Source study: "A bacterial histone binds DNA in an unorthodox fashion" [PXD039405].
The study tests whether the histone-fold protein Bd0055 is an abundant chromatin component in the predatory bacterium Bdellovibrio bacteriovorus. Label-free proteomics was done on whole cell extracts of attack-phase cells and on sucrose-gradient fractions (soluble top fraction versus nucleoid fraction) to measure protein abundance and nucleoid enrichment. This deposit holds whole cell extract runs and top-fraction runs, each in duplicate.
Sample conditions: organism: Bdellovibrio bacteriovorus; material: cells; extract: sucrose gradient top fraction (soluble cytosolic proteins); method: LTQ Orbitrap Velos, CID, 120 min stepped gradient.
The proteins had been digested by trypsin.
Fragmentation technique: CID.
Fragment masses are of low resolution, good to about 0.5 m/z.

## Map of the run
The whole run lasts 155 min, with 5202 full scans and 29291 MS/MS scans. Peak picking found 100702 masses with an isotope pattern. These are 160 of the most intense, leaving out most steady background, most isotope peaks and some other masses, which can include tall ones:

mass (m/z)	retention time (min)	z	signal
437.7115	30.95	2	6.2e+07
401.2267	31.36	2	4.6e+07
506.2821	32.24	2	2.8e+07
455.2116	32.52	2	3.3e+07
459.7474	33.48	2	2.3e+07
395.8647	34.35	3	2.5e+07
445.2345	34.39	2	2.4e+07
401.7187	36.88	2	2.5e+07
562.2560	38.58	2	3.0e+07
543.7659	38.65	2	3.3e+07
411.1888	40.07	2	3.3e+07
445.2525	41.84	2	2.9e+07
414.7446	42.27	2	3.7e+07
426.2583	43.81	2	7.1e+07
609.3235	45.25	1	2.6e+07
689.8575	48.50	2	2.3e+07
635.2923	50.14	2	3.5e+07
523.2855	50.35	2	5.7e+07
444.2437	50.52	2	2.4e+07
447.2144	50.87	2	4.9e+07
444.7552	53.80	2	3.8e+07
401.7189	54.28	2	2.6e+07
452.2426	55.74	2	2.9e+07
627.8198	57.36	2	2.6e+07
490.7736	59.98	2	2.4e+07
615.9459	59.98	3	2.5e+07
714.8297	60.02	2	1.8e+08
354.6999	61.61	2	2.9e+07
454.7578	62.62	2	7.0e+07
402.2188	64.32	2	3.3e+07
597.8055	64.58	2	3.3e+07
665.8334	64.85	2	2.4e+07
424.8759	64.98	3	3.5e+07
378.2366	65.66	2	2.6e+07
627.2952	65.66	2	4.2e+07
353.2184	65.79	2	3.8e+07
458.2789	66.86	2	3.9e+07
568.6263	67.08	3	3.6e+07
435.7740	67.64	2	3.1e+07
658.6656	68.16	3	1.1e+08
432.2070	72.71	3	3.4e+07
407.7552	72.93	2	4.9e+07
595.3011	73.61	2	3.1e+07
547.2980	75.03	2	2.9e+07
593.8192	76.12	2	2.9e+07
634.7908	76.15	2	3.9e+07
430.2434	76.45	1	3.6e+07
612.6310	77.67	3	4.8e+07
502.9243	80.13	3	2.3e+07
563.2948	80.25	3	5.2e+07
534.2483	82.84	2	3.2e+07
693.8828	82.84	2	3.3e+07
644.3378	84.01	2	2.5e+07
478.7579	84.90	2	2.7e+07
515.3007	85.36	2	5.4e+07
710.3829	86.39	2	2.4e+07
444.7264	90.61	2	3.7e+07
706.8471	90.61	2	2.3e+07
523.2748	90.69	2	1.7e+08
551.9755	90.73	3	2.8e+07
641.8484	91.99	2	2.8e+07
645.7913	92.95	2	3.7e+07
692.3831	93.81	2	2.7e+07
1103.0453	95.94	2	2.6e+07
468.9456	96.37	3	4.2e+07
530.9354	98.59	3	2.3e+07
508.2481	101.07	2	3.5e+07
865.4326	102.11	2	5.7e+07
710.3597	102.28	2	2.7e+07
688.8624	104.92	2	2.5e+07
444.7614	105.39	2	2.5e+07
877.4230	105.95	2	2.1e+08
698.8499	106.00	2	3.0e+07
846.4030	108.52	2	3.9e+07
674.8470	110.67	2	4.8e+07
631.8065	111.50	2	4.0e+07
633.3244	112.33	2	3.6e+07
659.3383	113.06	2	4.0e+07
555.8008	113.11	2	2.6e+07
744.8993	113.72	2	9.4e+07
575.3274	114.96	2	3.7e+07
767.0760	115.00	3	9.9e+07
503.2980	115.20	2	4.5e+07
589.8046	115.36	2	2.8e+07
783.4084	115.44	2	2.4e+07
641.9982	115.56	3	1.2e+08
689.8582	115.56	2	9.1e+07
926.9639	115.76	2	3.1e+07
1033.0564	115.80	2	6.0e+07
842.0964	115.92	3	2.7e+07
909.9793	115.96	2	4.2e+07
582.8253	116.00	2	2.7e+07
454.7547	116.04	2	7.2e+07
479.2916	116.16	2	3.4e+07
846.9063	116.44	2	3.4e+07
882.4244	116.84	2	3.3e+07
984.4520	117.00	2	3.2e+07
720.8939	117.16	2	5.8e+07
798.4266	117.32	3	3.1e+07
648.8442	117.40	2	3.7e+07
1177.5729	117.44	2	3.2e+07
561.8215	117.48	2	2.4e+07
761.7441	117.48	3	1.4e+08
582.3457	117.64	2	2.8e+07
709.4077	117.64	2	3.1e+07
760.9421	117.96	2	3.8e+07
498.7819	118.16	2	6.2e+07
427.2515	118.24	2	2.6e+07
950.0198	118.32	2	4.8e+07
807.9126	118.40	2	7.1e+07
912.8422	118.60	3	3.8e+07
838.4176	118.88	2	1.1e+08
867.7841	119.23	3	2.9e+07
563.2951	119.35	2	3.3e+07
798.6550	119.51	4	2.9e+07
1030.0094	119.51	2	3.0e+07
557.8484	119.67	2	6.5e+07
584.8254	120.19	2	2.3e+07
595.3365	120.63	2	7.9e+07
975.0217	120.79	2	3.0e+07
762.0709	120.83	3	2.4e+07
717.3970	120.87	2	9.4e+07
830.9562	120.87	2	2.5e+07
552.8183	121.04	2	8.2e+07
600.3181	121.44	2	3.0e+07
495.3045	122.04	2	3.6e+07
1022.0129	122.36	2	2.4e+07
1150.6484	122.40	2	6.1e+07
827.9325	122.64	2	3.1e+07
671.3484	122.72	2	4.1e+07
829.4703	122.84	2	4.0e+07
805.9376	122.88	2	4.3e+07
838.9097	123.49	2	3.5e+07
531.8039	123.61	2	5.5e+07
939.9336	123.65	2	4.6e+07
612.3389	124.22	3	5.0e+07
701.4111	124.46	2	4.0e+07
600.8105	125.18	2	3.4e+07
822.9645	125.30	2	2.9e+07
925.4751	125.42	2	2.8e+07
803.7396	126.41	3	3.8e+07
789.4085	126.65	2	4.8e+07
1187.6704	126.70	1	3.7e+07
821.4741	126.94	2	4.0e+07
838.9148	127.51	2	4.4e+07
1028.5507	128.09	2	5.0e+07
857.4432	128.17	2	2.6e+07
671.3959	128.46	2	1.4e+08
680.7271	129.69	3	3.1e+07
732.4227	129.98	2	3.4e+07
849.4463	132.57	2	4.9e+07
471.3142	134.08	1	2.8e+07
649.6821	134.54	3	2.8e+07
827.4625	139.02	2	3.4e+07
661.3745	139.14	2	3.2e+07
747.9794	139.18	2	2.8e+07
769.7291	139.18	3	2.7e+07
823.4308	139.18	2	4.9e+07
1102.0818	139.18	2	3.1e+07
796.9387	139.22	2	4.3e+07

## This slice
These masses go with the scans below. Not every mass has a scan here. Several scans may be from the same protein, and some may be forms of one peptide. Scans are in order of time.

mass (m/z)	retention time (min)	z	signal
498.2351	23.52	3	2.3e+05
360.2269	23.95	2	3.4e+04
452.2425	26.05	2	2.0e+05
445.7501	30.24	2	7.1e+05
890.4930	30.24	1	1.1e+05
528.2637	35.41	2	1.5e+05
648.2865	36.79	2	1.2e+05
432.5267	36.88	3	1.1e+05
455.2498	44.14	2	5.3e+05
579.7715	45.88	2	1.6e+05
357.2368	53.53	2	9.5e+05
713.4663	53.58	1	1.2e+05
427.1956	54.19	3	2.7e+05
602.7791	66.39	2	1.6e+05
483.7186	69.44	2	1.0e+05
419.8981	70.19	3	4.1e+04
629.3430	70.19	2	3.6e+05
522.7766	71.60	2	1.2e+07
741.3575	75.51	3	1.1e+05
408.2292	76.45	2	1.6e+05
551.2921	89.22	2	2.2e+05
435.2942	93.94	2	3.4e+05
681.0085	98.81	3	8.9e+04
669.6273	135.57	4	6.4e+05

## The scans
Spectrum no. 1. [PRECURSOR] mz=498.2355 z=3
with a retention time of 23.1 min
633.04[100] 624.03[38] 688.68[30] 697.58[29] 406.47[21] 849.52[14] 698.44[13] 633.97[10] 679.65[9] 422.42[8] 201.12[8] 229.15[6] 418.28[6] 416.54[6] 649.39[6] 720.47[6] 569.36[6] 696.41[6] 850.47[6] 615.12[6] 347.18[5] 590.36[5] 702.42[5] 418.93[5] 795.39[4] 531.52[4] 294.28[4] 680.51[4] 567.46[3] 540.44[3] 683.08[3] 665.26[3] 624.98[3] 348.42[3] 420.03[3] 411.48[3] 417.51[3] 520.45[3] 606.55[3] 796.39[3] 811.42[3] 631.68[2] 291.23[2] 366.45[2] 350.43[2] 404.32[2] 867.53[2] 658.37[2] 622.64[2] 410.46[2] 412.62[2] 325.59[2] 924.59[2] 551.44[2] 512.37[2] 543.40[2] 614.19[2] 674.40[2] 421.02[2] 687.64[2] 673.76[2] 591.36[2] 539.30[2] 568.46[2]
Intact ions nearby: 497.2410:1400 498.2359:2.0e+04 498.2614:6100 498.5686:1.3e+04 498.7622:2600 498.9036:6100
Explained peaks: none made
First choice: no confident match

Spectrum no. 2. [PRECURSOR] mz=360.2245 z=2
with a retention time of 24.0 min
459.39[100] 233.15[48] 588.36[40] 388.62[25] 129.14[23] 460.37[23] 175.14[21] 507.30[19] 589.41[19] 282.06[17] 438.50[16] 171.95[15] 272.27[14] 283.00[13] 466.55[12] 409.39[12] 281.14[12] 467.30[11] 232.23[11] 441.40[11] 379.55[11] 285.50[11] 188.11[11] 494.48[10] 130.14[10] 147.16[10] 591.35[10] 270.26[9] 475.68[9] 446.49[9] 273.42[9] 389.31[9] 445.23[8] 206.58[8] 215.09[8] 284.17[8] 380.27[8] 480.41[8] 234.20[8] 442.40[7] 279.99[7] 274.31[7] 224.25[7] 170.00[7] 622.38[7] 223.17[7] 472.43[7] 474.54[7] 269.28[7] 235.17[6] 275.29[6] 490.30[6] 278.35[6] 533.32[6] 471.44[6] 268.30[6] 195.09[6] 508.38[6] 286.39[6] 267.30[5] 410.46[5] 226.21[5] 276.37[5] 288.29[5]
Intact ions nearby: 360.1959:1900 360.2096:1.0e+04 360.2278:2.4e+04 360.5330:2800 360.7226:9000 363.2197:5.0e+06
Explained peaks: none made
First choice: no peptide assigned

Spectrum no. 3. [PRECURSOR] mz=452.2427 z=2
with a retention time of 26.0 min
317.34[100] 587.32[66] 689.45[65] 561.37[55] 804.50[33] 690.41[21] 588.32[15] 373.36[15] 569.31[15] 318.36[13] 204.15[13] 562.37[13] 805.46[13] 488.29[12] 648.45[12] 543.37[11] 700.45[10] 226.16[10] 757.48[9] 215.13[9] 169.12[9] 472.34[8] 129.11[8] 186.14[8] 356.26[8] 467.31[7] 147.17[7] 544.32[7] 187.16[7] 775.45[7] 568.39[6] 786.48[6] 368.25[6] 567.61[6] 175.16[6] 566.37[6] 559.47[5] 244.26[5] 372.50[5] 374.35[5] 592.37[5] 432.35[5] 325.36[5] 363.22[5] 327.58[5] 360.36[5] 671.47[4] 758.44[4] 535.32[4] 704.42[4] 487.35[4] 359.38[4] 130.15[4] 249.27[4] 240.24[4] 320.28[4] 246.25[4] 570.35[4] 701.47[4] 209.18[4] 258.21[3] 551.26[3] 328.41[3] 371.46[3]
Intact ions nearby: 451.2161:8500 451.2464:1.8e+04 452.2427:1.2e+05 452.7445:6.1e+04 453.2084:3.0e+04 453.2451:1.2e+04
Explained peaks:
ion	m/z
y1-H2O	129.11
y1	147.17
y2	204.15
b2	215.13
y3	317.34
b3-H2O	325.36
y4	432.35
b4	472.34
y5-H2O	543.37
y5	561.37
y5 isotope	562.37
b5-H2O	569.31
b5	587.32
b5 isotope	588.32
y6-H2O	671.47
y6	689.45
y6 isotope	690.41
b6	700.45
b6 isotope	701.47
b7	757.48
b7 isotope	758.44
y7-H2O	786.48
y7	804.50
y7 isotope	805.46
First choice: VDKEDLGK - very strong, 99%
Source protein: RNA-binding protein KhpA (khpA, Q6ML95)

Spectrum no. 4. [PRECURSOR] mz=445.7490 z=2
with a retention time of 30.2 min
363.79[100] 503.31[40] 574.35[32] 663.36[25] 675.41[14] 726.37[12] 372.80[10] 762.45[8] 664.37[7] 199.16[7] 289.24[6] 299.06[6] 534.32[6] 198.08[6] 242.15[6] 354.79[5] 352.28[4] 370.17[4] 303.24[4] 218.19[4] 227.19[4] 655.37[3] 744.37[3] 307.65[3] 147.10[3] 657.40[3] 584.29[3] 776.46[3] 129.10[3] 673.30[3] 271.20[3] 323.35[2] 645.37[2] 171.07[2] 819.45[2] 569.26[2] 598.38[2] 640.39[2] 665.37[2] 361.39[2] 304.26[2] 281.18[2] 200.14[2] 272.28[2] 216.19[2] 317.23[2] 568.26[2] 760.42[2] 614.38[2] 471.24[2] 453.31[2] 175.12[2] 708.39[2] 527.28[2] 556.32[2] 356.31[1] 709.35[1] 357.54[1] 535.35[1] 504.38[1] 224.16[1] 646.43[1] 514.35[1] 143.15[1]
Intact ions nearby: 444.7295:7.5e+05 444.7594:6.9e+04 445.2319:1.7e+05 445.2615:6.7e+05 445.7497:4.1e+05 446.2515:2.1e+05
Explained peaks:
ion	m/z
y1	147.10
b3-H2O	198.08
y2	218.19
y3-H2O	271.20
b4-H2O	299.06
b5-H2O	370.17
y8-H2O++	372.80
y5	503.31
y5 isotope	504.38
y6	574.35
b7-H2O	584.29
a8	645.37
b8-H2O	655.37
y7-H2O	657.40
b8	673.30
y7	675.41
b9-H2O	726.37
b9	744.37
y8	762.45
y9	819.45
First choice: AGSTATLAAK - very strong, 99%
Source protein: Fumarylacetoacetase-like C-terminal domain-containing protein (Bd1253, Q6MNK0)

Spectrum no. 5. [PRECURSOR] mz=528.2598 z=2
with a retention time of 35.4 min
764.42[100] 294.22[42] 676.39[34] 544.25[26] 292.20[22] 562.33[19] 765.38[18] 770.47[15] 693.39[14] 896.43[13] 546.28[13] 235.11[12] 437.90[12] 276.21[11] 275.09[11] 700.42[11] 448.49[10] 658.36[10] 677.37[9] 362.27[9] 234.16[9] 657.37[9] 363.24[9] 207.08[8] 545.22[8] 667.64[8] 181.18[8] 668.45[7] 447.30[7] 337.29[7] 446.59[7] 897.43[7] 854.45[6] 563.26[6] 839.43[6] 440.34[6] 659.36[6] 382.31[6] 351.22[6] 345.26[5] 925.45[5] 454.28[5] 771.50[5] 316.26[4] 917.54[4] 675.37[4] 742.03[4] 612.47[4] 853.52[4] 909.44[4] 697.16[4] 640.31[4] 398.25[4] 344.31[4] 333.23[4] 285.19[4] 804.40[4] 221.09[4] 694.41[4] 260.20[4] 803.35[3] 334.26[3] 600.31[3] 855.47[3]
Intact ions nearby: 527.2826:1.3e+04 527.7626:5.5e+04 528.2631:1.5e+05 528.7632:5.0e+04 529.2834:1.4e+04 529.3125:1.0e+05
Explained peaks:
ion	m/z
y2	260.20
b2-NH3	275.09
b2	292.20
b3-H2O	345.26
b3	363.24
y8-H2O++	437.90
y5	546.28
y6-H2O	675.37
y6-NH3	676.39
y6-NH3 isotope	677.37
y6	693.39
y6 isotope	694.41
y7	764.42
y7 isotope	765.38
b8	909.44
First choice: YQAM[Oxidation]SQALK - moderate, 80%; or GTGYNSIQSK with an M+1 precursor - very weak, 10%
More than one sequence is compatible with the scan.
Source protein: Diaminopimelate decarboxylase (lysA, Q6MM66), if the peptide is right

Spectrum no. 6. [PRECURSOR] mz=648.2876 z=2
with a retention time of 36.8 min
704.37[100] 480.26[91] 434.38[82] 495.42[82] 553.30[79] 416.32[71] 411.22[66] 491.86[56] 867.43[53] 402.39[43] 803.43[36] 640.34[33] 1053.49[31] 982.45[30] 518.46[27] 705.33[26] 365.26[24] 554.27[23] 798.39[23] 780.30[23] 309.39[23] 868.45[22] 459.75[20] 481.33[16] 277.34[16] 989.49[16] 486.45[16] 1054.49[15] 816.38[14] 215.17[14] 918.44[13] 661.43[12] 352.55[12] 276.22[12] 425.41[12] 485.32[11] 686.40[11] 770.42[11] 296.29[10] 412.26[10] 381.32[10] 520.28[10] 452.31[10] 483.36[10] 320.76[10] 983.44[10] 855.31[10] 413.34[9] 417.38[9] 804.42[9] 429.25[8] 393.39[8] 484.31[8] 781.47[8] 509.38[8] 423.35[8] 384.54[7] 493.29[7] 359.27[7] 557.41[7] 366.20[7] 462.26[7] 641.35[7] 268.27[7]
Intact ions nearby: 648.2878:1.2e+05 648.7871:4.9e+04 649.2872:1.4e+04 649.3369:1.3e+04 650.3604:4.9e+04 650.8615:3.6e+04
Explained peaks:
ion	m/z
a2	215.17
y2	276.22
b3-H2O	296.29
y5++	309.39
b4-H2O	411.22
b4-H2O isotope	412.26
y3	423.35
b4	429.25
y7++	434.38
y4-H2O	462.26
y4	480.26
y4 isotope	481.33
y8++	491.86
y6	704.37
y6 isotope	705.33
b7-H2O	798.39
b7	816.38
b8-H2O	855.31
y7	867.43
y7 isotope	868.45
y8	982.45
y8 isotope	983.44
y9	1053.49
y9 isotope	1054.49
First choice: EIADYSHGM[Oxidation]TR - very strong, 99%
Source protein: Peptide methionine sulfoxide reductase MsrB (msrB, Q6MPT4)

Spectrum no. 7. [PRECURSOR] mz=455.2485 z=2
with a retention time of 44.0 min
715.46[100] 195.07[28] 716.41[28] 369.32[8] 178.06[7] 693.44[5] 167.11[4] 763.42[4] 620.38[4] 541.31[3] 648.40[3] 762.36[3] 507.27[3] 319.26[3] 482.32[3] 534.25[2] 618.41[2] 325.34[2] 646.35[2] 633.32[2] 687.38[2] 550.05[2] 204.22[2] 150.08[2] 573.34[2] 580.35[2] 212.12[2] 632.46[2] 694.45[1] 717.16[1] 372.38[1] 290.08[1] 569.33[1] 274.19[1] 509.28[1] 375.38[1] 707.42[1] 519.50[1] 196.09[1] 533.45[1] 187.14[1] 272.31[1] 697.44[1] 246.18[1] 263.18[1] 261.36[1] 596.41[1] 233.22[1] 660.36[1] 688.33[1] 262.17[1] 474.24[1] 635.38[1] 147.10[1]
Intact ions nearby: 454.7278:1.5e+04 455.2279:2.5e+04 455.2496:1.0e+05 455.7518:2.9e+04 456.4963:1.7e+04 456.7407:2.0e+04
Explained peaks:
ion	m/z
a2	167.11
b2-NH3	178.06
b2	195.07
y5	618.41
y6	715.46
y6 isotope	716.41
b7	763.42
First choice: GHPWTLAK - moderate, 80%
Source protein: Fumarylacetoacetase-like C-terminal domain-containing protein (Bd1253, Q6MNK0), if the peptide is right

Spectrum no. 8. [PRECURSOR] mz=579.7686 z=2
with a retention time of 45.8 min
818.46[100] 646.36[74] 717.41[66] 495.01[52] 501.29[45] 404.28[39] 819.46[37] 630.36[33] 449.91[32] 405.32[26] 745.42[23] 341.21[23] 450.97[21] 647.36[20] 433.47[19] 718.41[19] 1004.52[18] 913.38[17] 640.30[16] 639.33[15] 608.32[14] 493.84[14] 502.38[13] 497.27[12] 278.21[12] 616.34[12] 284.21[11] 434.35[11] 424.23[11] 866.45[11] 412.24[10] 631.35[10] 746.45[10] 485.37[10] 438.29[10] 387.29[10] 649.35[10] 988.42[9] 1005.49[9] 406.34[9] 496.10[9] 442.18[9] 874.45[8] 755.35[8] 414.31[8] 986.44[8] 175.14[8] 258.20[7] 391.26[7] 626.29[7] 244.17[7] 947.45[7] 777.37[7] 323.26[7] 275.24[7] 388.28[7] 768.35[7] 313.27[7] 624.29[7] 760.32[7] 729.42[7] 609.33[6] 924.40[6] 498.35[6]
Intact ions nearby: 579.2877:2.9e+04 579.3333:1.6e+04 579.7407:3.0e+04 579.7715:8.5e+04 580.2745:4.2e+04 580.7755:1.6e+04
Explained peaks:
ion	m/z
y1	175.14
a4	313.27
b4-H2O	323.26
b4	341.21
y3-NH3	387.29
y3	404.28
a5	414.31
b5-H2O	424.23
b5	442.18
b7-H2O	608.32
b7-H2O isotope	609.33
b7	626.29
y5	646.36
y5 isotope	647.36
y6	717.41
y6 isotope	718.41
b8	755.35
y7	818.46
y7 isotope	819.46
y8	947.45
y9-H2O	986.44
y9	1004.52
y9 isotope	1005.49
First choice: GPGETALENDR - strong, 90%
Source protein: GTPase HflX (hflX, Q6MM17)

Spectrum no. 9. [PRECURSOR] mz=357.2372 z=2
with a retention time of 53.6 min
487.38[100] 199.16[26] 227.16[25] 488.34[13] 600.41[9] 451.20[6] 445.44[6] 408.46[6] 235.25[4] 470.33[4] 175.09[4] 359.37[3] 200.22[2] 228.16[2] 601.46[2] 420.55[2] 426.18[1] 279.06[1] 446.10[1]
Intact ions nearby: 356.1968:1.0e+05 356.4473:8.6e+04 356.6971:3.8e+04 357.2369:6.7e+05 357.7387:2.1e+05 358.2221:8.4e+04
Explained peaks:
ion	m/z
y1	175.09
a2	199.16
b2	227.16
y3	359.37
b5-H2O	408.46
y5-NH3	470.33
y5	487.38
y5 isotope	488.34
y6	600.41
y6 isotope	601.46
First choice: LLGAAIR - strong, 85%
Source protein: DNA polymerase III subunit gamma/tau (dnaX, A0AAQ1P264, Leptospira interrogans)

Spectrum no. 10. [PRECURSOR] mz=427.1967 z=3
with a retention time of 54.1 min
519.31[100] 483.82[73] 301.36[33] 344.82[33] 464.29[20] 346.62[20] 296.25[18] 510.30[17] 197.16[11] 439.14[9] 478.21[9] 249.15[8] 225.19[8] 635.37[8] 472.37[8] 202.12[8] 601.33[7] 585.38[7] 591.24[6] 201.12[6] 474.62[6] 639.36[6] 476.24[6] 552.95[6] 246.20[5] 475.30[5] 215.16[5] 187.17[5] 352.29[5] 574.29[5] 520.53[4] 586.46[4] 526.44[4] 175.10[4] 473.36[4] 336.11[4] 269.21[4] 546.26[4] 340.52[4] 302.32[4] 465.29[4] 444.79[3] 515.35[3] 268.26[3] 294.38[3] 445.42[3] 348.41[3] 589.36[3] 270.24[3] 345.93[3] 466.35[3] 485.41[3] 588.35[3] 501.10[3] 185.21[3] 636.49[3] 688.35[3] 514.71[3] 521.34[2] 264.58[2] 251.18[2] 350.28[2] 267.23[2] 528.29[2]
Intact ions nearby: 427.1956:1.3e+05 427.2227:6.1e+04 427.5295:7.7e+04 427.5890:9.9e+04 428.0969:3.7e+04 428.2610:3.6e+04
Compared with scan 6, this peptide measures about 15.99 Da lighter. Shifted by that mass, divided by the ion's charge: scan 6's y4 to 464.29, y5++ to 301.36, y6 to 688.35, y8++ to 483.82.
Explained peaks:
ion	m/z
y1	175.10
b2-H2O	225.19
b3-H2O	296.25
y5++	301.36
y6++	344.82
y9+++	346.62
y4	464.29
y4 isotope	465.29
y8++	483.82
y9-H2O++	510.30
y9++	519.31
y5	601.33
y6	688.35
First choice: EIADYSHGMTR - very strong, 99%
Source protein: Peptide methionine sulfoxide reductase MsrB (msrB, Q6MPT4)

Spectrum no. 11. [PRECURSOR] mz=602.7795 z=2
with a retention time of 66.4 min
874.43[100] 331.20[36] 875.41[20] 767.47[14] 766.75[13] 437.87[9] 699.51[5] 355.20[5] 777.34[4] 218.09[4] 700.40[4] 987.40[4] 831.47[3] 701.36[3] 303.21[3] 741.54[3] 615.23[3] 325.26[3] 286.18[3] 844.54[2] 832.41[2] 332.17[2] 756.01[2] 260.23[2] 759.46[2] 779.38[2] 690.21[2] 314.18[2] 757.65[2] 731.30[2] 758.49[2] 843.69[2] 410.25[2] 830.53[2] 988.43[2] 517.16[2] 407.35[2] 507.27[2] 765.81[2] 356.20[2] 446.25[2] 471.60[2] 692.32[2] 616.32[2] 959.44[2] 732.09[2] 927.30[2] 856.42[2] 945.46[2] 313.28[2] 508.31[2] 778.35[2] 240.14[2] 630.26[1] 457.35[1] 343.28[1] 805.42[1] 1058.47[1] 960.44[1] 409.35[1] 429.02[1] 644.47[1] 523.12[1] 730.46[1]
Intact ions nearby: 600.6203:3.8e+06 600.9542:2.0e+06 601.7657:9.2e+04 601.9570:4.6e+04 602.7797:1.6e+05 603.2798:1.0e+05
Explained peaks:
ion	m/z
b2	218.09
y2	260.23
a3	303.21
b3-NH3	314.18
b3	331.20
b4-H2O	410.25
y8++	437.87
a7	731.30
y7	777.34
y7 isotope	778.35
y8	874.43
y8 isotope	875.41
First choice: C[Carbamidomethyl]GLPSDEGELK - very strong, 99%
Source protein: Peptide methionine sulfoxide reductase MsrB (msrB, Q6MPT4)

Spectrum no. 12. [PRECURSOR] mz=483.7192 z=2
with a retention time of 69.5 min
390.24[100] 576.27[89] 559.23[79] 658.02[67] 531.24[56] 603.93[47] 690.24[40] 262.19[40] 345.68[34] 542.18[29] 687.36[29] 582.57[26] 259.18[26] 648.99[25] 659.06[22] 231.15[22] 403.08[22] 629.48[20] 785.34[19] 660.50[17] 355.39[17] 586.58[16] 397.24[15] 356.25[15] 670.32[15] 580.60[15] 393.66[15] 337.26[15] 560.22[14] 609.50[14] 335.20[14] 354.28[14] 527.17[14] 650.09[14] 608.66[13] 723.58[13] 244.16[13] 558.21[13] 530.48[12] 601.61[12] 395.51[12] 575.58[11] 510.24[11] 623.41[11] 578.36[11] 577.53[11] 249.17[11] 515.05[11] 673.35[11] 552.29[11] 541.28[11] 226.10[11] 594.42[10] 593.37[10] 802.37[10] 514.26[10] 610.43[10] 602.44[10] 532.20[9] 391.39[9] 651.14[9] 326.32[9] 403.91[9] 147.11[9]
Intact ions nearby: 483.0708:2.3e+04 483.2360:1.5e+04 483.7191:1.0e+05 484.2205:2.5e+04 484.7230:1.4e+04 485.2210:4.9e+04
Explained peaks:
ion	m/z
y1	147.11
y2-H2O	244.16
a2	249.17
b2-H2O	259.18
y2	262.19
y5++	345.68
y3	390.24
y3 isotope	391.39
b4-H2O or y4-NH3	559.23
y4	576.27
b5-H2O	687.36
y5	690.24
b6-H2O	802.37
First choice: EFNWQDK - very strong, 99%
Source protein: GTPase HflX (hflX, Q6MM17)

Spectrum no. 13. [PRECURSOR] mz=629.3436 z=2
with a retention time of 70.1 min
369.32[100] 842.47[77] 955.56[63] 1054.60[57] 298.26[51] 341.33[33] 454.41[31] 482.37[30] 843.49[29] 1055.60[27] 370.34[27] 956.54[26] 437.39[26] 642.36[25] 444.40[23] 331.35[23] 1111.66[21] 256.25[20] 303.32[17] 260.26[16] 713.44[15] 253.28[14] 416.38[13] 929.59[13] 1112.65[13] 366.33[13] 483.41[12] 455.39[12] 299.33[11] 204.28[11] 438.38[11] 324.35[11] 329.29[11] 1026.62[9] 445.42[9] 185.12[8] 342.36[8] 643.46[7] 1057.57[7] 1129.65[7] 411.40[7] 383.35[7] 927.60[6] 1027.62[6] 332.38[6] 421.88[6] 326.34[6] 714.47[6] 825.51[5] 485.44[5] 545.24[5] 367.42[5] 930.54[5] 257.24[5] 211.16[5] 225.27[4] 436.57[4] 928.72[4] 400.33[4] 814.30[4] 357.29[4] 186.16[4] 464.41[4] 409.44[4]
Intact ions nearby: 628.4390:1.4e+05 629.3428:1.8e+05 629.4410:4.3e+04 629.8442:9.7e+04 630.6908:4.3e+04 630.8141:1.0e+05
Explained peaks:
ion	m/z
y2	204.28
y3	303.32
b3	329.29
b7++	357.29
b4-NH3	383.35
b4	400.33
y4	416.38
a5	485.44
b6	642.36
b6 isotope	643.46
b7	713.44
b7 isotope	714.47
b8-NH3	825.51
b8	842.47
b8 isotope	843.49
a9	927.60
y9	929.59
y9 isotope	930.54
b9	955.56
b9 isotope	956.54
y10-H2O or a10	1026.62
b10	1054.60
b10 isotope	1055.60
b11	1111.66
b11 isotope	1112.65
First choice: RGDALEAEIVGK - very strong, 99%
Source protein: Fumarylacetoacetase-like C-terminal domain-containing protein (Bd1253, Q6MNK0)

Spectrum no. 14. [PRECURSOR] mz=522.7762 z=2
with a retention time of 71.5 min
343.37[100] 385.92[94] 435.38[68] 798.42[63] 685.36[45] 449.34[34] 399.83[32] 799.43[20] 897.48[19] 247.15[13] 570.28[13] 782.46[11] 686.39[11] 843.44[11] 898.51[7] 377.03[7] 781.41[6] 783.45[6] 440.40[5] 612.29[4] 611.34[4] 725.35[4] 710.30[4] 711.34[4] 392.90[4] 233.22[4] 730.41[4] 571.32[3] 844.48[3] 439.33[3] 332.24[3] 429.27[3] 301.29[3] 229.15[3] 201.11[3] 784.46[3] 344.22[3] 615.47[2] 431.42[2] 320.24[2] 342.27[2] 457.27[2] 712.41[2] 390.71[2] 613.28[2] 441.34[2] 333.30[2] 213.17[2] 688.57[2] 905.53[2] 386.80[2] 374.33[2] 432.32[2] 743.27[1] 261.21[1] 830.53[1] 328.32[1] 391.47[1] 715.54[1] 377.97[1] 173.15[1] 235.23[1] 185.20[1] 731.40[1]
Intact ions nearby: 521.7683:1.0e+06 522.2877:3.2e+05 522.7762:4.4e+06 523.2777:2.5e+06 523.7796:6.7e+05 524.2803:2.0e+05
Explained peaks:
ion	m/z
y2-H2O	229.15
y2	247.15
b5++	343.37
b6++	399.83
a3	429.27
b3-H2O	439.33
b7++	449.34
b4	570.28
b4 isotope	571.32
b5	685.36
b5 isotope	686.39
y6	725.35
b6-NH3	781.41
b6	798.42
b6 isotope	799.43
b7	897.48
b7 isotope	898.51
First choice: RYHLDIVE - very strong, 98%
Source protein: RNA-binding protein KhpA (khpA, Q6ML95)

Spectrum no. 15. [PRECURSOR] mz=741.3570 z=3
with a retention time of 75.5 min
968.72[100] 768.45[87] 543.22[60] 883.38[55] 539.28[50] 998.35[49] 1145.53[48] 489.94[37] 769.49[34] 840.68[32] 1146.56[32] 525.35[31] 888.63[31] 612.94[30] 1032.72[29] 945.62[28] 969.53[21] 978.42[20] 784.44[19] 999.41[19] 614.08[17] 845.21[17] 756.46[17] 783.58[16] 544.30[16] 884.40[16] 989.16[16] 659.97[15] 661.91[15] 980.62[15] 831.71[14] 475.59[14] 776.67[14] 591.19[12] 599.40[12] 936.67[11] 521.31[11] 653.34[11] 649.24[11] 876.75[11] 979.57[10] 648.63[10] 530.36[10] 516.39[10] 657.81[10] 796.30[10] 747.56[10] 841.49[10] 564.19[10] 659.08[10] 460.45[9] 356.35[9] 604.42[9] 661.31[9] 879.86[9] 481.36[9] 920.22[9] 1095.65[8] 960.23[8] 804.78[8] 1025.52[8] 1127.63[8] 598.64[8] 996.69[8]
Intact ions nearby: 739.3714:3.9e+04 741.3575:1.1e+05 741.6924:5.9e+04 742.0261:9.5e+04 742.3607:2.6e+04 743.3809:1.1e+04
Explained peaks:
ion	m/z
y7++	356.35
b10++	489.94
b11-H2O++	530.36
b11++	539.28
y5	543.22
y5 isotope	544.30
b12++	612.94
b15++	756.46
y8	768.45
y8 isotope	769.49
y15++	776.67
b8	784.44
b16++	804.78
b17++	840.68
y16++	845.21
y9	883.38
y9 isotope	884.40
y17++	888.63
y18++	945.62
b10-H2O	960.23
b10	978.42
b10 isotope	979.57
y19++	989.16
y10	998.35
y10 isotope	999.41
y20++	1032.72
y11-H2O	1127.63
y11	1145.53
y11 isotope	1146.56
First choice: ASSSNSHLGHVFDDGPAPTGLR - very strong, 99%
Source protein: Peptide methionine sulfoxide reductase MsrB (msrB, Q6MPT4)

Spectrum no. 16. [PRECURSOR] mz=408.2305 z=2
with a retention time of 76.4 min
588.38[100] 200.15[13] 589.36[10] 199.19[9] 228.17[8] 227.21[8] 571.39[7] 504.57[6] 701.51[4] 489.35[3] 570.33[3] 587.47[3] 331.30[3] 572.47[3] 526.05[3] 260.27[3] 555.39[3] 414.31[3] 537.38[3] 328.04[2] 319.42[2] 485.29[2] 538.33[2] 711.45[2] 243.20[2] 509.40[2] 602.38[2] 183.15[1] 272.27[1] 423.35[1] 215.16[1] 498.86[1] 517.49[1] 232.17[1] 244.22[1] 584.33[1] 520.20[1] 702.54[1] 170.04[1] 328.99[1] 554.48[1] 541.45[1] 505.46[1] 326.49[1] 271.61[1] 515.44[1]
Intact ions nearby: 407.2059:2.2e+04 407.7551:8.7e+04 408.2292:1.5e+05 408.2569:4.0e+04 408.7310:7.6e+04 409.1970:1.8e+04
Explained peaks:
ion	m/z
a2	200.15
b2	228.17
y3	331.30
b3	414.31
b4	485.29
y5-H2O	570.33
y5-NH3	571.39
y5-NH3 isotope	572.47
y5	588.38
y5 isotope	589.36
y6	701.51
y6 isotope	702.54
First choice: NIWAVGR - strong, 95%
Source protein: Fumarylacetoacetase-like C-terminal domain-containing protein (Bd1253, Q6MNK0)

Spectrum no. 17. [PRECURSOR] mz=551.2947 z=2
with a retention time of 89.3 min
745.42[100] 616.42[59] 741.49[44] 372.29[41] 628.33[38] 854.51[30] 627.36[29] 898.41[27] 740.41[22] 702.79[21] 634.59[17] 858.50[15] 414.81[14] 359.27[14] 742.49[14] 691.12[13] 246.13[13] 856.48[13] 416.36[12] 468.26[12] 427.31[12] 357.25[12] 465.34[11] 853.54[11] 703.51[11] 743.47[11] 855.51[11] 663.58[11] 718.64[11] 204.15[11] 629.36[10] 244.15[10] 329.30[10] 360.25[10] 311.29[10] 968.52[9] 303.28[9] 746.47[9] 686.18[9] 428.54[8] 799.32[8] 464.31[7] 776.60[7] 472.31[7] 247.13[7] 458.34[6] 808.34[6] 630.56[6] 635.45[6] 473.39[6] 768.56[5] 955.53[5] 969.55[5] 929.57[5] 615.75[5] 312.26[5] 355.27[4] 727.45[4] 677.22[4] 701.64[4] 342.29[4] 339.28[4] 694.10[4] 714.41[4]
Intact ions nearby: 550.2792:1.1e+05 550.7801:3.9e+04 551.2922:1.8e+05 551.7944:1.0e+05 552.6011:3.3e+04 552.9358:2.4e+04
Relative to scan 13, this peptide measures about 156.10 Da lighter. Shared peaks include that scan's y2, y3, y4 and y9. Moved by the same mass: that scan's b4 to 244.15 (b3 here), b9 to 799.32 (b8 here), b10 to 898.41 (b9 here), b11 to 955.53 (b10 here).
Explained peaks:
ion	m/z
y2	204.15
b3	244.15
y3	303.28
a4	329.30
b4-H2O	339.28
b4	357.25
y4	416.36
a5	458.34
y9++	465.34
b5-H2O	468.26
y6	616.42
y7-H2O	727.45
y7	745.42
y7 isotope	746.47
b8	799.32
y8	858.50
b9	898.41
y9	929.57
b10	955.53
First choice: GDALEAEIVGK - very strong, 99%
Source protein: Fumarylacetoacetase-like C-terminal domain-containing protein (Bd1253, Q6MNK0)

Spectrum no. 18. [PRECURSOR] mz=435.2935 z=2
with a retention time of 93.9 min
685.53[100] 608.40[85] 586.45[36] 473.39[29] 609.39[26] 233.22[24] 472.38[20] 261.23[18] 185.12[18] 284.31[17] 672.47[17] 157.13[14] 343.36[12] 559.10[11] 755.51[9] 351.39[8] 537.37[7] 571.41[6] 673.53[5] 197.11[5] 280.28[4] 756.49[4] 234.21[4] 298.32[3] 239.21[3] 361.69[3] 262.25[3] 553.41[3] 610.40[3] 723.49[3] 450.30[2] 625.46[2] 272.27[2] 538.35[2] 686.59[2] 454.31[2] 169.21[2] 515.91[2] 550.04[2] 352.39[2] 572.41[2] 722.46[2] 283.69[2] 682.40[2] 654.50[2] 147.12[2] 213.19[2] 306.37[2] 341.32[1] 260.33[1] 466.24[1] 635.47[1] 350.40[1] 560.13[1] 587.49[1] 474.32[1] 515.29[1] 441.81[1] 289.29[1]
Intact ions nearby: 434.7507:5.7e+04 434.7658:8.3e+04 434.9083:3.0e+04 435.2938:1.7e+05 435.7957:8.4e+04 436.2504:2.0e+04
Explained peaks:
ion	m/z
a2	157.13
b2	185.12
b3	284.31
y7++	343.36
b5	454.31
y5	473.39
y5 isotope	474.32
b6	553.41
y6	586.45
y6 isotope	587.49
y7	685.53
y7 isotope	686.59
b8	723.49
First choice: AIVIGVGLK - very strong, 99%
Source protein: GTPase HflX (hflX, Q6MM17)

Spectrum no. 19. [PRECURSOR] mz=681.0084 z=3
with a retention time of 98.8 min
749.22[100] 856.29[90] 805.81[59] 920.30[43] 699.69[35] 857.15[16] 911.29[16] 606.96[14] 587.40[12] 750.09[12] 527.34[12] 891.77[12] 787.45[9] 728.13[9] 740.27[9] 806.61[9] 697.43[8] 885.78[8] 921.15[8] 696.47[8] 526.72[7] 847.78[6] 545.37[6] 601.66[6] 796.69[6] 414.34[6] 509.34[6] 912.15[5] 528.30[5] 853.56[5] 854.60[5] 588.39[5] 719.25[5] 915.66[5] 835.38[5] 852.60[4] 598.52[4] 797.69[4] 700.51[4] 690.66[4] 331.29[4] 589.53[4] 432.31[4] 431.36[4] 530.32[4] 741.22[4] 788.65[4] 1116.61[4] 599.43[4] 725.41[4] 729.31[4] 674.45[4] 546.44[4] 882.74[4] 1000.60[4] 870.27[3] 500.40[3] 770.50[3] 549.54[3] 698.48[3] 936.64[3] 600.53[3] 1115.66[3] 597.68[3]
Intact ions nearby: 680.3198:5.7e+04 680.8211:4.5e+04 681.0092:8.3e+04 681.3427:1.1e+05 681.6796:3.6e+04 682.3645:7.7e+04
Explained peaks:
ion	m/z
b4	331.29
y3	431.36
b5	432.31
y4	530.32
b6	545.37
y5	587.40
y5 isotope	588.39
y6	674.45
y12++	699.69
b8-H2O	725.41
b14++	728.13
y13-H2O++ or y13-NH3++	740.27
y13++	749.22
y7	787.45
y14++ or b16++	805.81
y15++	856.29
y16++	891.77
y17-H2O++	911.29
y8	915.66
y17++	920.30
First choice: DSGATIVVMDHQLSGVQQR - very strong, 99%
Source protein: GTPase HflX (hflX, Q6MM17)

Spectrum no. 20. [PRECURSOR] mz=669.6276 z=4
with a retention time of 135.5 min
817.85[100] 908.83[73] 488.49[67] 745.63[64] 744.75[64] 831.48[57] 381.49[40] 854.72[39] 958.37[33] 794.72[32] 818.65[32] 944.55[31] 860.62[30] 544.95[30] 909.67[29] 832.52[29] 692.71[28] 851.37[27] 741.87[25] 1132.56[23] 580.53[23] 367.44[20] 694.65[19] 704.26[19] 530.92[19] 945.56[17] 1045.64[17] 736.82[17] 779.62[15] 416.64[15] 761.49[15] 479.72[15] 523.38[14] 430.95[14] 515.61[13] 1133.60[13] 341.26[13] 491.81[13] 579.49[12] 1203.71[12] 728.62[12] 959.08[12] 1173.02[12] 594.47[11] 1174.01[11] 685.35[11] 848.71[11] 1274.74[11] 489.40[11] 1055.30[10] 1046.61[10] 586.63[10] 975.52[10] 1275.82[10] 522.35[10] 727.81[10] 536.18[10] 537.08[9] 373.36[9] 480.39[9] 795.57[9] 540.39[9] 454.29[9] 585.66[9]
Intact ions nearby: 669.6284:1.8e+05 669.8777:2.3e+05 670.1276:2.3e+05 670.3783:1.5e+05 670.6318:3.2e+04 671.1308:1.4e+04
Explained peaks: none made
First choice: not identified

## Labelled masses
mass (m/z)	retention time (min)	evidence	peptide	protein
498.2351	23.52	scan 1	unknown	-
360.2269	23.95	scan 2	unknown	-
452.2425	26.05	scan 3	VDKEDLGK	khpA
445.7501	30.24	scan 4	AGSTATLAAK	Fumarylacetoacetase-like C-terminal domain-containing protein (Q6MNK0)
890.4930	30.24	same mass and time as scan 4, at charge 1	AGSTATLAAK	Fumarylacetoacetase-like C-terminal domain-containing protein (Q6MNK0)
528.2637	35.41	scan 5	YQAM[Oxidation]SQALK (uncertain)	lysA, if the peptide is right
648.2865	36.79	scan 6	EIADYSHGM[Oxidation]TR	msrB
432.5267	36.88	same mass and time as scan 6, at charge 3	EIADYSHGM[Oxidation]TR	msrB
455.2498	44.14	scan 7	GHPWTLAK (uncertain)	Fumarylacetoacetase-like C-terminal domain-containing protein (Q6MNK0), if the peptide is right
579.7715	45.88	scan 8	GPGETALENDR	hflX
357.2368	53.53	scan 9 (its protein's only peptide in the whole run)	LLGAAIR	dnaX (rests on one peptide)
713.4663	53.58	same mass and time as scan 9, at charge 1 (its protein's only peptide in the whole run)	LLGAAIR	dnaX (rests on one peptide)
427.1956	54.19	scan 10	EIADYSHGMTR	msrB
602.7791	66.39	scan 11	C[Carbamidomethyl]GLPSDEGELK	msrB
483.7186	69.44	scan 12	EFNWQDK	hflX
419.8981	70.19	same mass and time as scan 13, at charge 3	RGDALEAEIVGK	Fumarylacetoacetase-like C-terminal domain-containing protein (Q6MNK0)
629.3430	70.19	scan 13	RGDALEAEIVGK	Fumarylacetoacetase-like C-terminal domain-containing protein (Q6MNK0)
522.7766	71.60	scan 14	RYHLDIVE	khpA
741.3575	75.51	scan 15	ASSSNSHLGHVFDDGPAPTGLR	msrB
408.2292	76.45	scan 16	NIWAVGR	Fumarylacetoacetase-like C-terminal domain-containing protein (Q6MNK0)
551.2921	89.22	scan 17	GDALEAEIVGK	Fumarylacetoacetase-like C-terminal domain-containing protein (Q6MNK0)
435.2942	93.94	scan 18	AIVIGVGLK	hflX
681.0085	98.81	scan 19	DSGATIVVMDHQLSGVQQR	hflX
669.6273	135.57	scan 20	unknown	-

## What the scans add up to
- Scans 3 and 14: 2 peptides of RNA-binding protein KhpA (khpA, Q6ML95). These scans cover residues 43-50 and 76-83 of its 83 residues.
- Scans 4, 13, 16 and 17: 4 peptides of Fumarylacetoacetase-like C-terminal domain-containing protein (Bd1253, Q6MNK0). These scans cover residues 4-10, 33-42 and 176-187 of its 195 residues. Scan 7 may belong here too.
- Scans 6, 10, 11 and 15: 3 peptides of Peptide methionine sulfoxide reductase MsrB (msrB, Q6MPT4). These scans cover residues 8-18, 87-97 and 102-123 of its 138 residues.
- Scans 8, 12, 18 and 19: 4 peptides of GTPase HflX (hflX, Q6MM17). These scans cover residues 13-21, 77-95, 160-170 and 310-316 of its 421 residues.